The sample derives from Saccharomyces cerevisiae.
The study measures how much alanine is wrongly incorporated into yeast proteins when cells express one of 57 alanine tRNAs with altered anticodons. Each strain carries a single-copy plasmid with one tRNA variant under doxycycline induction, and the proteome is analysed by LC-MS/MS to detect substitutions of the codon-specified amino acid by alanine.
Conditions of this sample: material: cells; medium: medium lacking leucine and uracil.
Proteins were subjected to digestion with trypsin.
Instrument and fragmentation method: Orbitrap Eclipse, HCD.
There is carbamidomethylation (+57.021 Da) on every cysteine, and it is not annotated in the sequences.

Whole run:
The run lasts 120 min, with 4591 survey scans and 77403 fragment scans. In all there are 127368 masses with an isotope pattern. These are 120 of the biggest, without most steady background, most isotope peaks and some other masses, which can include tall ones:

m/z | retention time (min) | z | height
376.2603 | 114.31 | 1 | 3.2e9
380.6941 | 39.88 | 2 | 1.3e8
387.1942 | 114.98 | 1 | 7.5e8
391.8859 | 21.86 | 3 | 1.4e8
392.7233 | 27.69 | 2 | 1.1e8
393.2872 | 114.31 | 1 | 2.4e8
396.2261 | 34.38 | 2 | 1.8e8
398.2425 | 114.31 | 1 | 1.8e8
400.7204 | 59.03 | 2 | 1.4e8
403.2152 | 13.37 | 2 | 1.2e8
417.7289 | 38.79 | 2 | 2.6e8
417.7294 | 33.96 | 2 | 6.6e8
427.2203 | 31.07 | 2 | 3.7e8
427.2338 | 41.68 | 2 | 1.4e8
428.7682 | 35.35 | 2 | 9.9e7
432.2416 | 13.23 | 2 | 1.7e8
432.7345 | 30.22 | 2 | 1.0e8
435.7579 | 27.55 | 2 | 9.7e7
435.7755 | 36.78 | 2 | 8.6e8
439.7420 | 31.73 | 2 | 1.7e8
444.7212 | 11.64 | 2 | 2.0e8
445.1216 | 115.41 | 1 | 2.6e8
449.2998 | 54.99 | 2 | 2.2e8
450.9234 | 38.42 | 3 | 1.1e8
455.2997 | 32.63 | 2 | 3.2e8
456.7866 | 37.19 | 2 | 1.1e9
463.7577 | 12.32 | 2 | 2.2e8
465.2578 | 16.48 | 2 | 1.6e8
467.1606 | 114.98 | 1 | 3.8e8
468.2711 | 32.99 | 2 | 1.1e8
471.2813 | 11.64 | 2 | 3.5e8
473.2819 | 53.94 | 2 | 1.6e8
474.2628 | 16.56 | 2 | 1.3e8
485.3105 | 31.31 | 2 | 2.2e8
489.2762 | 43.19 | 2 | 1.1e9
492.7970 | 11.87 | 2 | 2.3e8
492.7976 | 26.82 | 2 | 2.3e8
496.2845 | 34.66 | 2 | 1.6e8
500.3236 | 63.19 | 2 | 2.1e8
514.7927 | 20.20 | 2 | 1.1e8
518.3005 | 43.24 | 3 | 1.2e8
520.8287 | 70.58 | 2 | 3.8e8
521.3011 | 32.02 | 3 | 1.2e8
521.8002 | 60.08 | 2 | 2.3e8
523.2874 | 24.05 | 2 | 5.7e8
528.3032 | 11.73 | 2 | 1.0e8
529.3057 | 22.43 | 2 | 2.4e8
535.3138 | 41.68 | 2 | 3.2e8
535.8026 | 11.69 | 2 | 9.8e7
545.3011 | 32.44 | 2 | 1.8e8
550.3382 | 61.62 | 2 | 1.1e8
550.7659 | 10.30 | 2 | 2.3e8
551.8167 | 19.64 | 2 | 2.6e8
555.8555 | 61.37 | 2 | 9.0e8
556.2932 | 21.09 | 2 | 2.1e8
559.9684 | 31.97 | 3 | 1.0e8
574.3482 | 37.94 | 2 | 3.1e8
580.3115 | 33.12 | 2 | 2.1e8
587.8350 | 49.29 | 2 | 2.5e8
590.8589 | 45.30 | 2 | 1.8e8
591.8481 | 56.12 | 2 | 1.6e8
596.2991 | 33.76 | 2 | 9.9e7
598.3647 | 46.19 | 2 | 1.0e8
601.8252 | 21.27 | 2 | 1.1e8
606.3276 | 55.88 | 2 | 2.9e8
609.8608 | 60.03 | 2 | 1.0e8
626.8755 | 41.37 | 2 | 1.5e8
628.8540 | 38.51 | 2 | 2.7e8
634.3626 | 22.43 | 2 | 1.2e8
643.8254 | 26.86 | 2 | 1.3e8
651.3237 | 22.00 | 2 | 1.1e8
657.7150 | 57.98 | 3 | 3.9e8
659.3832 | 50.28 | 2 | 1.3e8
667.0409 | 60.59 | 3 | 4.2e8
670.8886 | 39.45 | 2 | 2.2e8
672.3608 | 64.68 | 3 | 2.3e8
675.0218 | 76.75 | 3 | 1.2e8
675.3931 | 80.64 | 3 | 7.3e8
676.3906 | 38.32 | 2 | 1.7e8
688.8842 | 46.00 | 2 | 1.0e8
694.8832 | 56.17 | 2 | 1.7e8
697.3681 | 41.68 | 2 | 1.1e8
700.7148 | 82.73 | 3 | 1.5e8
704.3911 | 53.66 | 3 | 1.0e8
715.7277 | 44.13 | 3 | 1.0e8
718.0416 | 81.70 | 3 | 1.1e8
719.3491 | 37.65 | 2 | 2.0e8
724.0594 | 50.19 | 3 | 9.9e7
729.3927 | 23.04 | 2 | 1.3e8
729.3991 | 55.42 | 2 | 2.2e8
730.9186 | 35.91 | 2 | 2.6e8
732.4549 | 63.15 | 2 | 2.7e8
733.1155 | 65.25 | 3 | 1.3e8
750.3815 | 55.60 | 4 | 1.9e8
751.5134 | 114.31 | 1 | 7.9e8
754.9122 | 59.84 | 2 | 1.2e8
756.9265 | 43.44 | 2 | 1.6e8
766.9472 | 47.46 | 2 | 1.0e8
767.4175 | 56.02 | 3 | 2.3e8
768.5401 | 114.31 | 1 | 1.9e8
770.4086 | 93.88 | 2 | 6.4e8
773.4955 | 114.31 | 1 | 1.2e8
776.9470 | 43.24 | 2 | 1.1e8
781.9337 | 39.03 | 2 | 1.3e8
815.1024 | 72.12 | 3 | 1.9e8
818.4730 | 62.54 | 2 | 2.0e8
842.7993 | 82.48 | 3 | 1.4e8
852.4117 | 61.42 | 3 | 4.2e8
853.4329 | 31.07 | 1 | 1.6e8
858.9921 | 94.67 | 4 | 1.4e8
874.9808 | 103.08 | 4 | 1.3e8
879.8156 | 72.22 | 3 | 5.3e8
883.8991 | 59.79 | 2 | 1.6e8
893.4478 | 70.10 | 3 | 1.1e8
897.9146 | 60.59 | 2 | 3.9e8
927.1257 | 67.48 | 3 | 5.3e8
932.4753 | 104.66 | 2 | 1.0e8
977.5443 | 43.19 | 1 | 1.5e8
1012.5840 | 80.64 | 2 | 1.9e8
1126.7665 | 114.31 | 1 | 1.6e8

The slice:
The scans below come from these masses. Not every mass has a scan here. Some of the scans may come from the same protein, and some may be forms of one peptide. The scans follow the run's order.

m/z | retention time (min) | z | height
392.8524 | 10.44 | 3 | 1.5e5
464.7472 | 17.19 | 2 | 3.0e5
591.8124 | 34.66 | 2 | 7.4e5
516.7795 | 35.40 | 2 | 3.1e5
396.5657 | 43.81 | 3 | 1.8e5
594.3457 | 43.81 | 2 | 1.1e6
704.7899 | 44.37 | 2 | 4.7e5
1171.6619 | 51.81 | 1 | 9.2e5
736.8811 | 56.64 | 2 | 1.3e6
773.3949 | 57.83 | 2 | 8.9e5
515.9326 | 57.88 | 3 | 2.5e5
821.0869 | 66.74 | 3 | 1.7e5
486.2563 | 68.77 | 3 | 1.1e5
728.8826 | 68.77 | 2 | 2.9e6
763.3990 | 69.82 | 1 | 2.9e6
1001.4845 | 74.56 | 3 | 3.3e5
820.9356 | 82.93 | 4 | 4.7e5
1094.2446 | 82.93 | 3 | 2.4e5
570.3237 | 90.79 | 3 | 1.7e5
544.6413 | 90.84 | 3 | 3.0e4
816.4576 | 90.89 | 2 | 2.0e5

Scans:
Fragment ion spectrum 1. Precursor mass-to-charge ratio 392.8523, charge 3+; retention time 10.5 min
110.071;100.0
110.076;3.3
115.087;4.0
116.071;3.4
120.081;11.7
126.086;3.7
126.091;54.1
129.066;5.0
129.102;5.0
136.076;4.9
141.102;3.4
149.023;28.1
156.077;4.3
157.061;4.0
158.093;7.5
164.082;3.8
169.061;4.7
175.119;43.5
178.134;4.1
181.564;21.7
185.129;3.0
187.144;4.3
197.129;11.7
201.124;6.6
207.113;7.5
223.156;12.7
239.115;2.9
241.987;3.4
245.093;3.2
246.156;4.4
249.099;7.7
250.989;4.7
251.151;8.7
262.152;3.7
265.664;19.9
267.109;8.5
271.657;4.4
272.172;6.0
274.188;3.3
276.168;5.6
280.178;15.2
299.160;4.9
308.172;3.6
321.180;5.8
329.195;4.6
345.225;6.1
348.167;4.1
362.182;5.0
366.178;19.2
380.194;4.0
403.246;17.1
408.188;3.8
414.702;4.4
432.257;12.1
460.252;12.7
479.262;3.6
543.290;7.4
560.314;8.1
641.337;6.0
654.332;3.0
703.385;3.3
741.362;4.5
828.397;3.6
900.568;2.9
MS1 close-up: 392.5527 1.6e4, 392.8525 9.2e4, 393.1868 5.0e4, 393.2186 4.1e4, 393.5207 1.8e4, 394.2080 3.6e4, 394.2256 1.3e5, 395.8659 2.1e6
Peak identities: 110.071 [Imm-H] | 120.081 [Imm-F] | 158.093 [y1-NH3] | 175.119 [y1] | 272.172 [y2] | 299.160 [y5^2] | 362.182 [y7-H2O^2] | 414.702 [y8^2] | 460.252 [y4] | 654.332 [y6] | 741.362 [y7] | 828.397 [y8]
Putative peptide: NSFSSGHSTPR (prob. 99%)
Protein: Protein LDB19 (LDB19, Q12502)

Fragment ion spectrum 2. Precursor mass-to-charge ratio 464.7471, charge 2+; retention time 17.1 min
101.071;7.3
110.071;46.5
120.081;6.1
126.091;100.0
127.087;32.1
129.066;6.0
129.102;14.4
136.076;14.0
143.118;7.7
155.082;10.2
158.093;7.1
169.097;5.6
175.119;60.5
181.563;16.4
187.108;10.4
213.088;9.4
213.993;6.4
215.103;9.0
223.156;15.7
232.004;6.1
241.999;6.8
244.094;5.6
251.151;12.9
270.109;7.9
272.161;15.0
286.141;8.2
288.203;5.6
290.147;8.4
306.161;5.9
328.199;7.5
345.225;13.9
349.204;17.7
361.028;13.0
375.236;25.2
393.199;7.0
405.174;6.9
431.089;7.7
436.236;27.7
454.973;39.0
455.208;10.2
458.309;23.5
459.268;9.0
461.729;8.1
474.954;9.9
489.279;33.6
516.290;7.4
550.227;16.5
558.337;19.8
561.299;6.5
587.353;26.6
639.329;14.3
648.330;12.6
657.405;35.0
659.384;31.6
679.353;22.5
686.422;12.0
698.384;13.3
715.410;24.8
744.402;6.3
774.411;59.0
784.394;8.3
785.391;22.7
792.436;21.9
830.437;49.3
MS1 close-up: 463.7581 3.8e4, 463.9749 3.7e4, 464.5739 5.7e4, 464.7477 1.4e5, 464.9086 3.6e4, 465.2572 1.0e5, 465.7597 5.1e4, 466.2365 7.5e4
Peak identities: 126.091 [Imm-K(ac)-NH3] | 127.087 [a2] | 143.118 [Imm-K(ac)] | 155.082 [b2] | 158.093 [y1-NH3] | 175.119 [y1] | 270.109 [b3] | 288.203 [y2] | 375.236 [y3] | 436.236 [y7^2] | 489.279 [y4] | 659.384 [y5] | 774.411 [y6]
Putative peptide: GPDK(+42.01)NSLR (prob. 99%)
Protein: Protein LDB19 (LDB19, Q12502)

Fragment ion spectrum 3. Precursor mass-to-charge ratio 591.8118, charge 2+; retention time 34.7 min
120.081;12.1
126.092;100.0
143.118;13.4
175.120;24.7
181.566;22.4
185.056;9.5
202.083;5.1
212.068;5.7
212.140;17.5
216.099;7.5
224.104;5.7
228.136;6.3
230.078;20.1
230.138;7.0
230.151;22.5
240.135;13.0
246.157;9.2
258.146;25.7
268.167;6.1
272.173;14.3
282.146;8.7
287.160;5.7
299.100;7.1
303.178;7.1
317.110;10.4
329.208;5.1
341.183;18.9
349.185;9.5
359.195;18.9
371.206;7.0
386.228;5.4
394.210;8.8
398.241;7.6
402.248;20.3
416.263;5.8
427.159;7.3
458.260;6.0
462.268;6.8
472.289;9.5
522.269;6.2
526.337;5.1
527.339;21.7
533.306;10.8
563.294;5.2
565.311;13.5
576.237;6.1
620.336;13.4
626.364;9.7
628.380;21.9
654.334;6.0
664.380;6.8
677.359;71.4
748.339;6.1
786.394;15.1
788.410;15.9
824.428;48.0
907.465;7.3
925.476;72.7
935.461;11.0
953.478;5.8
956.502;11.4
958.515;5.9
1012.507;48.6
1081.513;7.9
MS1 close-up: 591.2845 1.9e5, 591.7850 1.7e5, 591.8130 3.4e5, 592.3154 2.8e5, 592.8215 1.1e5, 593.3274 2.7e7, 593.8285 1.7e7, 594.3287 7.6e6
Peak identities: 120.081 [Imm-F] | 126.092 [Imm-K(ac)-NH3] | 143.118 [a1] | 175.120 [y1] | 216.099 [int GSA] | 230.151 [a2] | 240.135 [b2-H2O] | 258.146 [b2] | 282.146 [b5^2] | 341.183 [b3-H2O] | 349.185 [y3] | 359.195 [b3] | 462.268 [y4] | 533.306 [y5] | 620.336 [y6] | 677.359 [y7] | 824.428 [y8] | 907.465 [y9-H2O] | 925.476 [y9] | 1012.507 [y10]
Putative peptide: K(+42.01)STFGSALSSR (prob. 99%)
Protein: Protein LDB19 (LDB19, Q12502)

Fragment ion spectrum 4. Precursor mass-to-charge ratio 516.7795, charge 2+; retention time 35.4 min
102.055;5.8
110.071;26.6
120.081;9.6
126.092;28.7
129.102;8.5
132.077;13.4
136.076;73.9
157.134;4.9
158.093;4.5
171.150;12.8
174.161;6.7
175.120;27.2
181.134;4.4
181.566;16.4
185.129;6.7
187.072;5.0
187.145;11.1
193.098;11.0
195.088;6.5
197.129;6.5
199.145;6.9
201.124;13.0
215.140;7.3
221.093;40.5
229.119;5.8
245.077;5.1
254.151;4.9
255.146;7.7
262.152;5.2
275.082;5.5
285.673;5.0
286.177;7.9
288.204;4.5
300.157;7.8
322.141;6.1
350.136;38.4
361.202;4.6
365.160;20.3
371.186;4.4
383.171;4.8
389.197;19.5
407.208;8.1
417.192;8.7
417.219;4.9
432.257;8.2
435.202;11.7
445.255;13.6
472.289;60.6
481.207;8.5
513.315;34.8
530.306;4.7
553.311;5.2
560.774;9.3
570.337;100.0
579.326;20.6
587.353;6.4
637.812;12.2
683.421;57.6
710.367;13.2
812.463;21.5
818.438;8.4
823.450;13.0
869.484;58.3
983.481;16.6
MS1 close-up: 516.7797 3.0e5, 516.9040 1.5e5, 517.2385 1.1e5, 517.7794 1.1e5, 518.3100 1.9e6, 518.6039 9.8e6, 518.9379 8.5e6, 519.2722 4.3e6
Peak identities: 102.055 [Imm-E] | 136.076 [Imm-Y] | 158.093 [y1-NH3] | 175.120 [y1] | 187.072 [int GE] | 193.098 [a2] | 221.093 [b2] | 285.673 [y5^2] | 288.204 [y2] | 300.157 [int GEL] | 322.141 [a3] | 350.136 [b3] | 513.315 [y4] | 553.311 [y5-NH3] | 570.337 [y5] | 683.421 [y6] | 812.463 [y7] | 869.484 [y8]
Putative peptide: YGELGPQIR (prob. 99%)
Protein: Protein LDB19 (LDB19, Q12502)

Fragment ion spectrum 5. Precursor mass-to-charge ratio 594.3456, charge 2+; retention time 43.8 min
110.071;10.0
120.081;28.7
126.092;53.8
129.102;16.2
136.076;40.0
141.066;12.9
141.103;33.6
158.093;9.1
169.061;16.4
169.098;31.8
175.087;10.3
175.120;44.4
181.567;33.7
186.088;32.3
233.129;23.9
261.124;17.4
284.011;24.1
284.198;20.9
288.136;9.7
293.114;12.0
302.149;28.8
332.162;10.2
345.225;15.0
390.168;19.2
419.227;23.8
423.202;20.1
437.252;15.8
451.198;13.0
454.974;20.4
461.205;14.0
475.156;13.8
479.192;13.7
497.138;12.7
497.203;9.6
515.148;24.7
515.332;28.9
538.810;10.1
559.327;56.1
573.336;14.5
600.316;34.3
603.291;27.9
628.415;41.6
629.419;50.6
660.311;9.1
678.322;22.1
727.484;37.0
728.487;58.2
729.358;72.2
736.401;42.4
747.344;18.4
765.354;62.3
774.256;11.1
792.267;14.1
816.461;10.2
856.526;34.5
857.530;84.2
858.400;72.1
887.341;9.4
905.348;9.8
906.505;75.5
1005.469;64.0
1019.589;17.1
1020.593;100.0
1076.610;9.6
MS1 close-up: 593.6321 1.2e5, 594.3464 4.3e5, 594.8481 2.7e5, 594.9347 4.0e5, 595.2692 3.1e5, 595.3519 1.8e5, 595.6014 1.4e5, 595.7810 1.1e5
Peak identities: 126.092 [Imm-K(ac)-NH3] | 136.076 [Imm-Y] | 141.103 [a2] | 158.093 [y1-NH3] | 169.098 [b2] | 175.120 [y1] | 332.162 [b3] | 345.225 [y2] | 461.205 [b4] | 515.332 [y3] | 628.415 [y4] | 727.484 [y5] | 856.526 [y6] | 1019.589 [y7]
Putative peptide: APYEVLK(+42.01)K(+42.01)R (prob. 90%)
Protein: Nicotinamide riboside kinase (NRK1, P53915)

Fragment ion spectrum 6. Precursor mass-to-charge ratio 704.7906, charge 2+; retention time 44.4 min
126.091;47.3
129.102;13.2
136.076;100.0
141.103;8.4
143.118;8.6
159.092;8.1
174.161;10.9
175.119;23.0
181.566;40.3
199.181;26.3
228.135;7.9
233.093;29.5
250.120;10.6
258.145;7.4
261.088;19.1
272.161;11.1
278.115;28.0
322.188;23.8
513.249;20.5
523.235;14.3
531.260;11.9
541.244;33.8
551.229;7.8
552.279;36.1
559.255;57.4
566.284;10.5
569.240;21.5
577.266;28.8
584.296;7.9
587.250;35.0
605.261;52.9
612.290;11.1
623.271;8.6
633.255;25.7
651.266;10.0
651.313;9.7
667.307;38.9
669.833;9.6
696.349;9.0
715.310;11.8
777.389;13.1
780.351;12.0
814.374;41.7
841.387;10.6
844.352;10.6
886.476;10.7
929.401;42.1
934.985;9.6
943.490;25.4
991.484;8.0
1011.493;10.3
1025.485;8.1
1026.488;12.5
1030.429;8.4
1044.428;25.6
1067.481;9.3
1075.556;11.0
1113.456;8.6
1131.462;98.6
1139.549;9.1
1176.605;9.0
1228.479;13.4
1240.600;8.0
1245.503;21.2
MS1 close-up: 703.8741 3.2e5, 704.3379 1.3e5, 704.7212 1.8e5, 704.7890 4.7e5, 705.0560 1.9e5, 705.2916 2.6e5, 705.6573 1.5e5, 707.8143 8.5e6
Peak identities: 136.076 [Imm-Y] | 175.119 [y1] | 250.120 [a2] | 261.088 [b2-NH3] | 278.115 [b2] | 322.188 [y2] | 552.279 [y4] | 667.307 [y5] | 814.374 [y6] | 929.401 [y7] | 1044.428 [y8] | 1113.456 [y9-H2O] | 1131.462 [y9] | 1228.479 [y10-NH3] | 1245.503 [y10]
Putative peptide: YNSDDFDTEFR (prob. 99%)
Protein: Eukaryotic translation initiation factor 3 subunit B (PRT1, P06103)

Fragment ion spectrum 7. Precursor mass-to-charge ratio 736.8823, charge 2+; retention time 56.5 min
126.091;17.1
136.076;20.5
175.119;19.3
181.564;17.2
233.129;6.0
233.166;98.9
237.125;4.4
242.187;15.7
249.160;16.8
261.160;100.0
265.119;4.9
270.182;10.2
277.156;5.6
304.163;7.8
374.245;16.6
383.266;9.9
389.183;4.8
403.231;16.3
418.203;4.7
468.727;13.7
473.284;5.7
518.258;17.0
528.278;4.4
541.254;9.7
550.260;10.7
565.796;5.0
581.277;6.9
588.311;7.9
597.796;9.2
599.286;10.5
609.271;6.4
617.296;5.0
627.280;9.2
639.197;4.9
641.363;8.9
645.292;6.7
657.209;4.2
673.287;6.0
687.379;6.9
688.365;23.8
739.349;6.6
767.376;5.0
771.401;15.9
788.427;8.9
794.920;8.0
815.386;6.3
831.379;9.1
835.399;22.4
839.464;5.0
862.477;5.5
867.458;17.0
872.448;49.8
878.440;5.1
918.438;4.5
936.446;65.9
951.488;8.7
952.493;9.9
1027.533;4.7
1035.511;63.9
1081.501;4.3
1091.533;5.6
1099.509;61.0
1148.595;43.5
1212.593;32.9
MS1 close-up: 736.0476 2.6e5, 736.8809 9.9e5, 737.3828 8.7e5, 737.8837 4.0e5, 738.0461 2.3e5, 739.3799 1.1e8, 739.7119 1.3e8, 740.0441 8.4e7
Peak identities: 126.091 [Imm-K(ac)-NH3] | 136.076 [Imm-Y] | 175.119 [y1] | 233.166 [a2] | 237.125 [int YT-CO] | 249.160 [int LY-CO] | 261.160 [b2] | 265.119 [int YT] | 277.156 [int LY] | 304.163 [y2] | 374.245 [b3] | 403.231 [y3] | 418.203 [y6^2] | 468.727 [y7^2] | 518.258 [y4] | 541.254 [y8-H2O^2] | 550.260 [y8^2] | 597.796 [y9-H2O^2] | 688.365 [y5] | 767.376 [b6-H2O] | 771.401 [y6-CH4SO] | 835.399 [y6] | 872.448 [y7-CH4SO] | 918.438 [y7-H2O] | 936.446 [y7] | 1035.511 [y8-CH4SO] | 1081.501 [y8-H2O] | 1099.509 [y8] | 1148.595 [y9-CH4SO] | 1212.593 [y9]
Putative peptide: LFLYTM(+15.99)K(+42.01)DVER (prob. 99%)
Protein: Eukaryotic translation initiation factor 3 subunit B (PRT1, P06103)

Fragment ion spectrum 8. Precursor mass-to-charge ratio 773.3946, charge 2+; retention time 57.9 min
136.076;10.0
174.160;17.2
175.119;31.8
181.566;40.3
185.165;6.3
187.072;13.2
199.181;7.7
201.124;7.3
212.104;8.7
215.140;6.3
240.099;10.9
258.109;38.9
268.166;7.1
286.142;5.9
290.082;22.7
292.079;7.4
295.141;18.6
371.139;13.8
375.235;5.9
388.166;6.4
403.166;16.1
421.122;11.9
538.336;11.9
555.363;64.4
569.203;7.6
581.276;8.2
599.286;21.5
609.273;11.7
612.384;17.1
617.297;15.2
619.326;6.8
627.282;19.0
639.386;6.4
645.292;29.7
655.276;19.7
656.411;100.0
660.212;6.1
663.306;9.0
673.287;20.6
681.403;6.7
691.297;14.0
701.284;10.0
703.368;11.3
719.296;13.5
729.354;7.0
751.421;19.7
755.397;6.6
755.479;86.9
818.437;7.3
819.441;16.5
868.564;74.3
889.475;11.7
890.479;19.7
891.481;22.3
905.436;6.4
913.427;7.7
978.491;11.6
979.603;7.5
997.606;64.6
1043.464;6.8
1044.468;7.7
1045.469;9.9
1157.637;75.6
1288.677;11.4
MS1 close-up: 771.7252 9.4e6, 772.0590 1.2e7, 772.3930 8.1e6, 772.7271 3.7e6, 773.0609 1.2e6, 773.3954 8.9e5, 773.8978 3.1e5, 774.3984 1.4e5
Peak identities: 175.119 [y1] | 187.072 [b2] | 201.124 [int VT] | 240.099 [b3-H2O] | 258.109 [b3] | 268.166 [int PK(+42.01)] | 290.082 [int CE] | 292.079 [int MC] | 371.139 [b4-H2O] | 403.166 [int CEL] | 421.122 [int MCE] | 538.336 [y4-NH3] | 555.363 [y4] | 639.386 [y5-NH3] | 656.411 [y5] | 660.212 [b6-H2O] | 755.479 [y6] | 868.564 [y7] | 979.603 [y8-H2O] | 997.606 [y8] | 1157.637 [y9] | 1288.677 [y10]
Putative peptide: EGAMCELVTPK(+42.01)IR (prob. 99%)
Protein: Dihydroorotase (URA4, P20051)

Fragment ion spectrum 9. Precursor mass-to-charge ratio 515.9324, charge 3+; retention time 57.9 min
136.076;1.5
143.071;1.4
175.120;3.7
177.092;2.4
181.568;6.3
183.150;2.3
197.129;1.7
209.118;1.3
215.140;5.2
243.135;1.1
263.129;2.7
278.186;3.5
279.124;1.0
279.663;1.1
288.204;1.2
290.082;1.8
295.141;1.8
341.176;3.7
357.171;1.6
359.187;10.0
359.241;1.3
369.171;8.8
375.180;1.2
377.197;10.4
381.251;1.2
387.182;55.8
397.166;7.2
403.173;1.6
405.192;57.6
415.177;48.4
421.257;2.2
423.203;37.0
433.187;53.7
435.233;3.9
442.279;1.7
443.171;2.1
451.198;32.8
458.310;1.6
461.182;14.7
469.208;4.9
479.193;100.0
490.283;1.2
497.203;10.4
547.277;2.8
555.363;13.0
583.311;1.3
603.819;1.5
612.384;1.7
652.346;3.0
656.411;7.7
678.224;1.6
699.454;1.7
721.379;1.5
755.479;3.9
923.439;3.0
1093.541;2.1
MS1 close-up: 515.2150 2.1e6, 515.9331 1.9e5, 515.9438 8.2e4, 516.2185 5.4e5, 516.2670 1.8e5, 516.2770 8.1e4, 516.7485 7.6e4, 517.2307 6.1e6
The same neutral mass as scan 8, at another charge and at about the same time. Shared peaks include scan 8's y1, y4, y5 and y6.
Peak identities: 175.120 [y1] | 278.186 [y4^2] | 288.204 [y2] | 458.310 [y3] | 555.363 [y4] | 656.411 [y5] | 678.224 [b6] | 755.479 [y6]
Putative peptide: EGAMCELVTPK(+42.01)IR (prob. 90%)
Protein: Dihydroorotase (URA4, P20051)

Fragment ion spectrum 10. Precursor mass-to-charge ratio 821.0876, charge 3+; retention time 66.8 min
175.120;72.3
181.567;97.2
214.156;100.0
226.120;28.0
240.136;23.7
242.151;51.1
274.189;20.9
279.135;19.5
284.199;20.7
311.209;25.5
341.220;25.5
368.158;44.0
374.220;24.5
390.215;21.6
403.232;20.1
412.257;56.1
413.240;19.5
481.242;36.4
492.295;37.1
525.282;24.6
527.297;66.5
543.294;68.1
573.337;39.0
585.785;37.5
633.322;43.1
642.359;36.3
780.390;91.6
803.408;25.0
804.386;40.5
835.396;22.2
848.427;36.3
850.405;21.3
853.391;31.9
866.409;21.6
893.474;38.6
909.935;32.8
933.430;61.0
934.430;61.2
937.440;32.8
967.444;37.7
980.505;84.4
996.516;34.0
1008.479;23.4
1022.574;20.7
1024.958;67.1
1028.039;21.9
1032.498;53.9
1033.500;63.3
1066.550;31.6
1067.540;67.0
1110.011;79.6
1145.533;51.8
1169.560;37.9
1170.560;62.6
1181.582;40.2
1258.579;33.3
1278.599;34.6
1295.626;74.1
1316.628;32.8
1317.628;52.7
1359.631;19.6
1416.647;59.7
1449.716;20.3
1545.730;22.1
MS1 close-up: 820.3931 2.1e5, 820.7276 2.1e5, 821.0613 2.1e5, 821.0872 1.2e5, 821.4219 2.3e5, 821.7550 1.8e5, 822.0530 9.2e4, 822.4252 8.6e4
Peak identities: 175.120 [y1] | 274.189 [y2] | 368.158 [b3-NH3] | 403.232 [y3] | 413.240 [int ELK(+42.01)] | 481.242 [b4-NH3] | 633.322 [y5] | 780.390 [y6] | 866.409 [b7-NH3] | 893.474 [y7] | 980.505 [y8] | 996.516 [b8] | 1067.540 [y9] | 1181.582 [y10] | 1278.599 [y11-NH3] | 1295.626 [y11]
Putative peptide: QQQLQQELK(+42.01)NNSSLFTEEVR (prob. 99%)
Protein: Protein LDB19 (LDB19, Q12502)

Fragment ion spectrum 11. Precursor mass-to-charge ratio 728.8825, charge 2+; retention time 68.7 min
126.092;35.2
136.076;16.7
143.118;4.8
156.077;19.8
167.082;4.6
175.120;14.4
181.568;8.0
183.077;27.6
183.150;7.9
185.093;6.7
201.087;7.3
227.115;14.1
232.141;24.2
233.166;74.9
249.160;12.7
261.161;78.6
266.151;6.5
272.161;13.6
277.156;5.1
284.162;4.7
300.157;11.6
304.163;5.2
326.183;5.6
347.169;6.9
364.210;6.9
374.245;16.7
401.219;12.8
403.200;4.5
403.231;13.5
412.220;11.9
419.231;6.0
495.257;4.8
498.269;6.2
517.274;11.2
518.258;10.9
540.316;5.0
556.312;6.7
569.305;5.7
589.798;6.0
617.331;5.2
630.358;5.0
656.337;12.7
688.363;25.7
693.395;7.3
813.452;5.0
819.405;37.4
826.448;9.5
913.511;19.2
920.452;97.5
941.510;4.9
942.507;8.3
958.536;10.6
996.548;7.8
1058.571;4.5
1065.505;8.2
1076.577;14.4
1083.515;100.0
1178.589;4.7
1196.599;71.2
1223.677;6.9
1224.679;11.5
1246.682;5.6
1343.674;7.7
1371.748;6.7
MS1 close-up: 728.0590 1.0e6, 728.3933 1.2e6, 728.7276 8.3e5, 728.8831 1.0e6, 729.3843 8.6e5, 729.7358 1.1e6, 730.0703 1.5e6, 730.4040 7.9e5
Against scan 7, the neutral mass is about 16.00 Da lighter. Shared peaks include that scan's b2, b3, y1, y2, y3, y4 and y5. Shifted by that mass: scan 7's y6 to 819.405, y7 to 920.452, y8 to 1083.515, y9 to 1196.599.
Peak identities: 126.092 [Imm-K(ac)-NH3] | 136.076 [Imm-Y] | 143.118 [Imm-K(ac)] | 175.120 [y1] | 233.166 [a2] | 249.160 [int LY-CO] | 261.161 [b2] | 277.156 [int LY] | 304.163 [y2] | 374.245 [b3] | 403.200 [int TMK(+42.01)] | 403.231 [y3] | 518.258 [y4] | 589.798 [y9-H2O^2] | 688.363 [y5] | 819.405 [y6] | 920.452 [y7] | 1065.505 [y8-H2O] | 1083.515 [y8] | 1178.589 [y9-H2O] | 1196.599 [y9] | 1343.674 [y10]
Putative peptide: LFLYTMK(+42.01)DVER (prob. 99%)
Protein: Eukaryotic translation initiation factor 3 subunit B (PRT1, P06103)

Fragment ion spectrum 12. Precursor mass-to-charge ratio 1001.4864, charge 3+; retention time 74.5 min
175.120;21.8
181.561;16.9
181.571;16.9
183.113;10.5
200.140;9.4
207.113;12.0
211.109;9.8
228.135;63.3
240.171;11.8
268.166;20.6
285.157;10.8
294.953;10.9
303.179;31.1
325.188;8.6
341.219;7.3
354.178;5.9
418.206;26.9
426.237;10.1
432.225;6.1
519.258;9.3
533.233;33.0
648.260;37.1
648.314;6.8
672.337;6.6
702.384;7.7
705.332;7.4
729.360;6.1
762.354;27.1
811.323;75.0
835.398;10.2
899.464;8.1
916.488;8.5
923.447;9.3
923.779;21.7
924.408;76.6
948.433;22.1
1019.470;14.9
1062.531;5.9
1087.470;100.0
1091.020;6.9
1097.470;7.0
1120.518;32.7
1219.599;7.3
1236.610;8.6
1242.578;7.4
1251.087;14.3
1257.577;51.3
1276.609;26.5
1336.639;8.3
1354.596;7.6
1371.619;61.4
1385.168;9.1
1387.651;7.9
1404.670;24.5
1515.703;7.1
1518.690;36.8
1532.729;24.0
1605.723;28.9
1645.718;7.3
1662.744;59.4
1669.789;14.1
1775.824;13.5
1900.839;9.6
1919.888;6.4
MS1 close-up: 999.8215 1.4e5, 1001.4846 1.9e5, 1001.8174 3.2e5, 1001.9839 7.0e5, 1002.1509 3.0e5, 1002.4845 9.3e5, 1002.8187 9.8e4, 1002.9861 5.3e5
Peak identities: 175.120 [y1] | 207.113 [a2] | 285.157 [int QGV] | 325.188 [int PK(+42.01)G] | 426.237 [int PK(+42.01)GT] | 648.314 [y5] | 702.384 [int PK(+42.01)GTYL] | 705.332 [y6] | 762.354 [y7] | 835.398 [y15^2] | 923.447 [y24^3] | 923.779 [y24^3+i] | 948.433 [y8] | 1019.470 [y9] | 1120.518 [y10] | 1219.599 [y11] | 1242.578 [y22-NH3^2] | 1251.087 [y22^2] | 1276.609 [y12] | 1387.651 [y13-NH3] | 1404.670 [y13] | 1515.703 [y14-NH3] | 1532.729 [y14] | 1669.789 [y15] | 1919.888 [y17]
Putative peptide: FSPK(+42.01)GTYLFSYHQQGVTAWGGPNFDR (prob. 98%)
Protein: Eukaryotic translation initiation factor 3 subunit B (PRT1, P06103)

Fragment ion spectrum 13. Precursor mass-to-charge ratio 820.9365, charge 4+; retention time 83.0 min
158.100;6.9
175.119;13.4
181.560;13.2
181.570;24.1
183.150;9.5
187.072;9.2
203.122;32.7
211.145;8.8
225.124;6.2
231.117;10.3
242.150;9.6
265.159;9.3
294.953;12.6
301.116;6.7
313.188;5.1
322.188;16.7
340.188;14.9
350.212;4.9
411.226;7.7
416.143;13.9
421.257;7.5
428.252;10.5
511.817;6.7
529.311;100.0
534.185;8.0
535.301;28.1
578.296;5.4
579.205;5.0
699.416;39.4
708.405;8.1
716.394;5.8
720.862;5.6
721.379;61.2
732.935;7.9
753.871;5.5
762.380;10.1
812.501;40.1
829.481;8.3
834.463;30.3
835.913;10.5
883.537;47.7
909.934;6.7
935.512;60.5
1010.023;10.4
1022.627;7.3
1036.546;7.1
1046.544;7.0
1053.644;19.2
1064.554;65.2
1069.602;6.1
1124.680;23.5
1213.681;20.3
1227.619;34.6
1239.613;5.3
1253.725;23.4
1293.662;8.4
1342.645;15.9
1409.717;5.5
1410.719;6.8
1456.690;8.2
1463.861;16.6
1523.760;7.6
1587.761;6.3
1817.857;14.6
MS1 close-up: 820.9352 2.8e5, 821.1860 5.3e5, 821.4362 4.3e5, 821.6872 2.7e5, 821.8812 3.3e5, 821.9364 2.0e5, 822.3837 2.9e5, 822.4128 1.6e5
Peak identities: 175.119 [y1] | 183.150 [int PL-CO] | 187.072 [int DA] | 203.122 [a2] | 211.145 [int PL] | 231.117 [b2] | 242.150 [int AK(+42.01)] | 265.159 [y5^2] | 313.188 [int AK(+42.01)A] | 340.188 [int PLE] | 350.212 [y6^2] | 411.226 [int PLEA] | 529.311 [y5] | 699.416 [y6] | 753.871 [b14-NH3^2] | 762.380 [b14^2] | 812.501 [y7] | 835.913 [b15^2] | 883.537 [y8] | 1053.644 [y9] | 1124.680 [y10] | 1239.613 [b12] | 1253.725 [y11] | 1409.717 [b13] | 1410.719 [b13+i] | 1463.861 [y13] | 1523.760 [b14] | 1817.857 [b16]
Putative peptide: MVGDSLIVHDATK(+42.01)NFM(+15.99)PLEAK(+42.01)ALK(+42.01)PSGIR (prob. 85%); else something unlisted (prob. 15%)
Protein: Eukaryotic translation initiation factor 3 subunit B (PRT1, P06103)

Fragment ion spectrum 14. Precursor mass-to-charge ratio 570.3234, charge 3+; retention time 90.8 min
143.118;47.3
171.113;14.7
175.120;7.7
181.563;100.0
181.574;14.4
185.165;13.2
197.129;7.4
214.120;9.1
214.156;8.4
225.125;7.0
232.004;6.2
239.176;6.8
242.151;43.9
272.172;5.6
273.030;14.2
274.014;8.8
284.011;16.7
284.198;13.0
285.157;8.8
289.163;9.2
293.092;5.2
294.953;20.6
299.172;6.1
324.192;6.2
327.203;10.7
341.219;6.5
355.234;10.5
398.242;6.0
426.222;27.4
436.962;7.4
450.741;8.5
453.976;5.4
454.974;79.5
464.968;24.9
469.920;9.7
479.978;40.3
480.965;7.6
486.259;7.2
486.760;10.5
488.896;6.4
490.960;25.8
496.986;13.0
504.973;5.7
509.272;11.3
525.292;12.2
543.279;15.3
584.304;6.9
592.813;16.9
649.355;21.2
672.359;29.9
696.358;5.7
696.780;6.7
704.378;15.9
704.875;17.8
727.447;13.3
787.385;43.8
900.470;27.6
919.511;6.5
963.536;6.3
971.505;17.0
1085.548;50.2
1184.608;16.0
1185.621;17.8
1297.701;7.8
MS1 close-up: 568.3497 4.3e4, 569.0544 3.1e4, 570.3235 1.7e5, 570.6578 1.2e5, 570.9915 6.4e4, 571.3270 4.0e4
Peak identities: 143.118 [a2] | 171.113 [b2] | 175.120 [y1] | 214.120 [int VN] | 214.156 [int LQ-CO] | 242.151 [int LQ] | 284.198 [b3] | 285.157 [int VNA] | 289.163 [y2] | 299.172 [int NAL] | 327.203 [int LVN] | 341.219 [int QLV] | 355.234 [int ILQ] | 398.242 [int LVNA] | 426.222 [y3] | 450.741 [y7^2] | 486.259 [y8^2] | 525.292 [y4] | 543.279 [y9^2] | 584.304 [y10-NH3^2] | 592.813 [y10^2] | 649.355 [y11^2] | 672.359 [y5] | 704.378 [y12-H2O^2] | 704.875 [y12-NH3^2] | 787.385 [y6] | 900.470 [y7] | 971.505 [y8] | 1085.548 [y9] | 1184.608 [y10] | 1185.621 [y10+i] | 1297.701 [y11]
Putative peptide: GILQLVNALDFVHNR (prob. 99%)
Protein: Protein kinase-like protein SCY1 (SCY1, P53009)

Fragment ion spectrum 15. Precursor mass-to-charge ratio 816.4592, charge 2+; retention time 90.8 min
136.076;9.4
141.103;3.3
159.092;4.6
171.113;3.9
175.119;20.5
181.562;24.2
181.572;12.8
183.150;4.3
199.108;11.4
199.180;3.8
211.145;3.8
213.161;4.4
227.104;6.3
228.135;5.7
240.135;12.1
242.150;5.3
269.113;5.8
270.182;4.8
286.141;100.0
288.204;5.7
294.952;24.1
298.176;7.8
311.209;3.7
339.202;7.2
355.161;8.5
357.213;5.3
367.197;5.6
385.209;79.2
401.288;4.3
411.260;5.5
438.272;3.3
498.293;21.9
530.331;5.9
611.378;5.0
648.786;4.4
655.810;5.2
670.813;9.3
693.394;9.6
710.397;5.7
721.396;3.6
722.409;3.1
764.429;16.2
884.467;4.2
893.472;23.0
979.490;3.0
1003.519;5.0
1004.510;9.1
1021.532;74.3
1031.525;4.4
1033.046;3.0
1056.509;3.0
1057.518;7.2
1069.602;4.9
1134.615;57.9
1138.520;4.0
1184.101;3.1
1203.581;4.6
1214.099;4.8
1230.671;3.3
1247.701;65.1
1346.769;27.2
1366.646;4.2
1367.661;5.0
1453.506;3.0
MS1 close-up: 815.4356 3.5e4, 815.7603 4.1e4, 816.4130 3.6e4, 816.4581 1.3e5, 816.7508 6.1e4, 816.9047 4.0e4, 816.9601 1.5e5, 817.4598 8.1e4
Peak identities: 136.076 [Imm-Y] | 175.119 [y1] | 213.161 [int VL] | 242.150 [int IQ] | 269.113 [b2-NH3] | 270.182 [int K(+42.01)V] | 286.141 [b2] | 288.204 [y2] | 357.213 [a3] | 367.197 [b3-H2O] | 385.209 [b3] | 401.288 [y3] | 498.293 [b4] | 530.331 [y4] | 611.378 [b5] | 693.394 [y5] | 722.409 [b6-NH3] | 764.429 [y6] | 893.472 [y7] | 1003.519 [y8-H2O] | 1004.510 [y8-NH3] | 1021.532 [y8] | 1134.615 [y9] | 1230.671 [y10-NH3] | 1247.701 [y10] | 1346.769 [y11]
Putative peptide: DK(+42.01)VLIQEAYEILR (prob. 95%)
Protein: Protein kinase-like protein SCY1 (SCY1, P53009)

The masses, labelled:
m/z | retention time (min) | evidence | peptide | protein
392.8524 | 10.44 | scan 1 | NSFSSGHSTPR | LDB19
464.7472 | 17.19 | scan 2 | GPDK(+42.01)NSLR | LDB19
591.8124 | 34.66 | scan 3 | K(+42.01)STFGSALSSR | LDB19
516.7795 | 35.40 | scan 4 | YGELGPQIR | LDB19
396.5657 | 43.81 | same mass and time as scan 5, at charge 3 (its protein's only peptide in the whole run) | APYEVLK(+42.01)K(+42.01)R | NRK1 (rests on one peptide)
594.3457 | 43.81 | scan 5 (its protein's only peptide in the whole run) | APYEVLK(+42.01)K(+42.01)R | NRK1 (rests on one peptide)
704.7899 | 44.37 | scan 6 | YNSDDFDTEFR | PRT1
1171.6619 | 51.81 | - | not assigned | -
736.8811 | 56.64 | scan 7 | LFLYTM(+15.99)K(+42.01)DVER | PRT1
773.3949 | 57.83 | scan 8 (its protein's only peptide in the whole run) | EGAMCELVTPK(+42.01)IR | URA4 (rests on one peptide)
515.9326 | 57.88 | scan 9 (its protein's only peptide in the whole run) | EGAMCELVTPK(+42.01)IR | URA4 (rests on one peptide)
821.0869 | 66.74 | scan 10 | QQQLQQELK(+42.01)NNSSLFTEEVR | LDB19
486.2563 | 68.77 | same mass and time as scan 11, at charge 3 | LFLYTMK(+42.01)DVER | PRT1
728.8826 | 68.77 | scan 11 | LFLYTMK(+42.01)DVER | PRT1
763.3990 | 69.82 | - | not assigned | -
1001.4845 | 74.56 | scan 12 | FSPK(+42.01)GTYLFSYHQQGVTAWGGPNFDR | PRT1
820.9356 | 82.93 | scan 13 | MVGDSLIVHDATK(+42.01)NFM(+15.99)PLEAK(+42.01)ALK(+42.01)PSGIR | PRT1
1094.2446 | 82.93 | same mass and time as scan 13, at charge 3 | MVGDSLIVHDATK(+42.01)NFM(+15.99)PLEAK(+42.01)ALK(+42.01)PSGIR | PRT1
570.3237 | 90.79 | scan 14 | GILQLVNALDFVHNR | SCY1
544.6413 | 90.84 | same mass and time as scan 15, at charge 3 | DK(+42.01)VLIQEAYEILR | SCY1
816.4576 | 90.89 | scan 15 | DK(+42.01)VLIQEAYEILR | SCY1

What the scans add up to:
- Scans 1, 2, 3, 4 and 10: 5 peptides of Protein LDB19 (LDB19, Q12502). These scans cover residues 91-101, 237-247, 273-280, 371-379 and 455-474 of its 818 residues.
- Scans 6, 7, 11, 12 and 13: 4 peptides of Eukaryotic translation initiation factor 3 subunit B (PRT1, P06103). These scans cover residues 155-176, 238-263 and 351-379 of its 763 residues.
- Scans 14 and 15: 2 peptides of Protein kinase-like protein SCY1 (SCY1, P53009). These scans cover residues 73-85 and 152-166 of its 804 residues.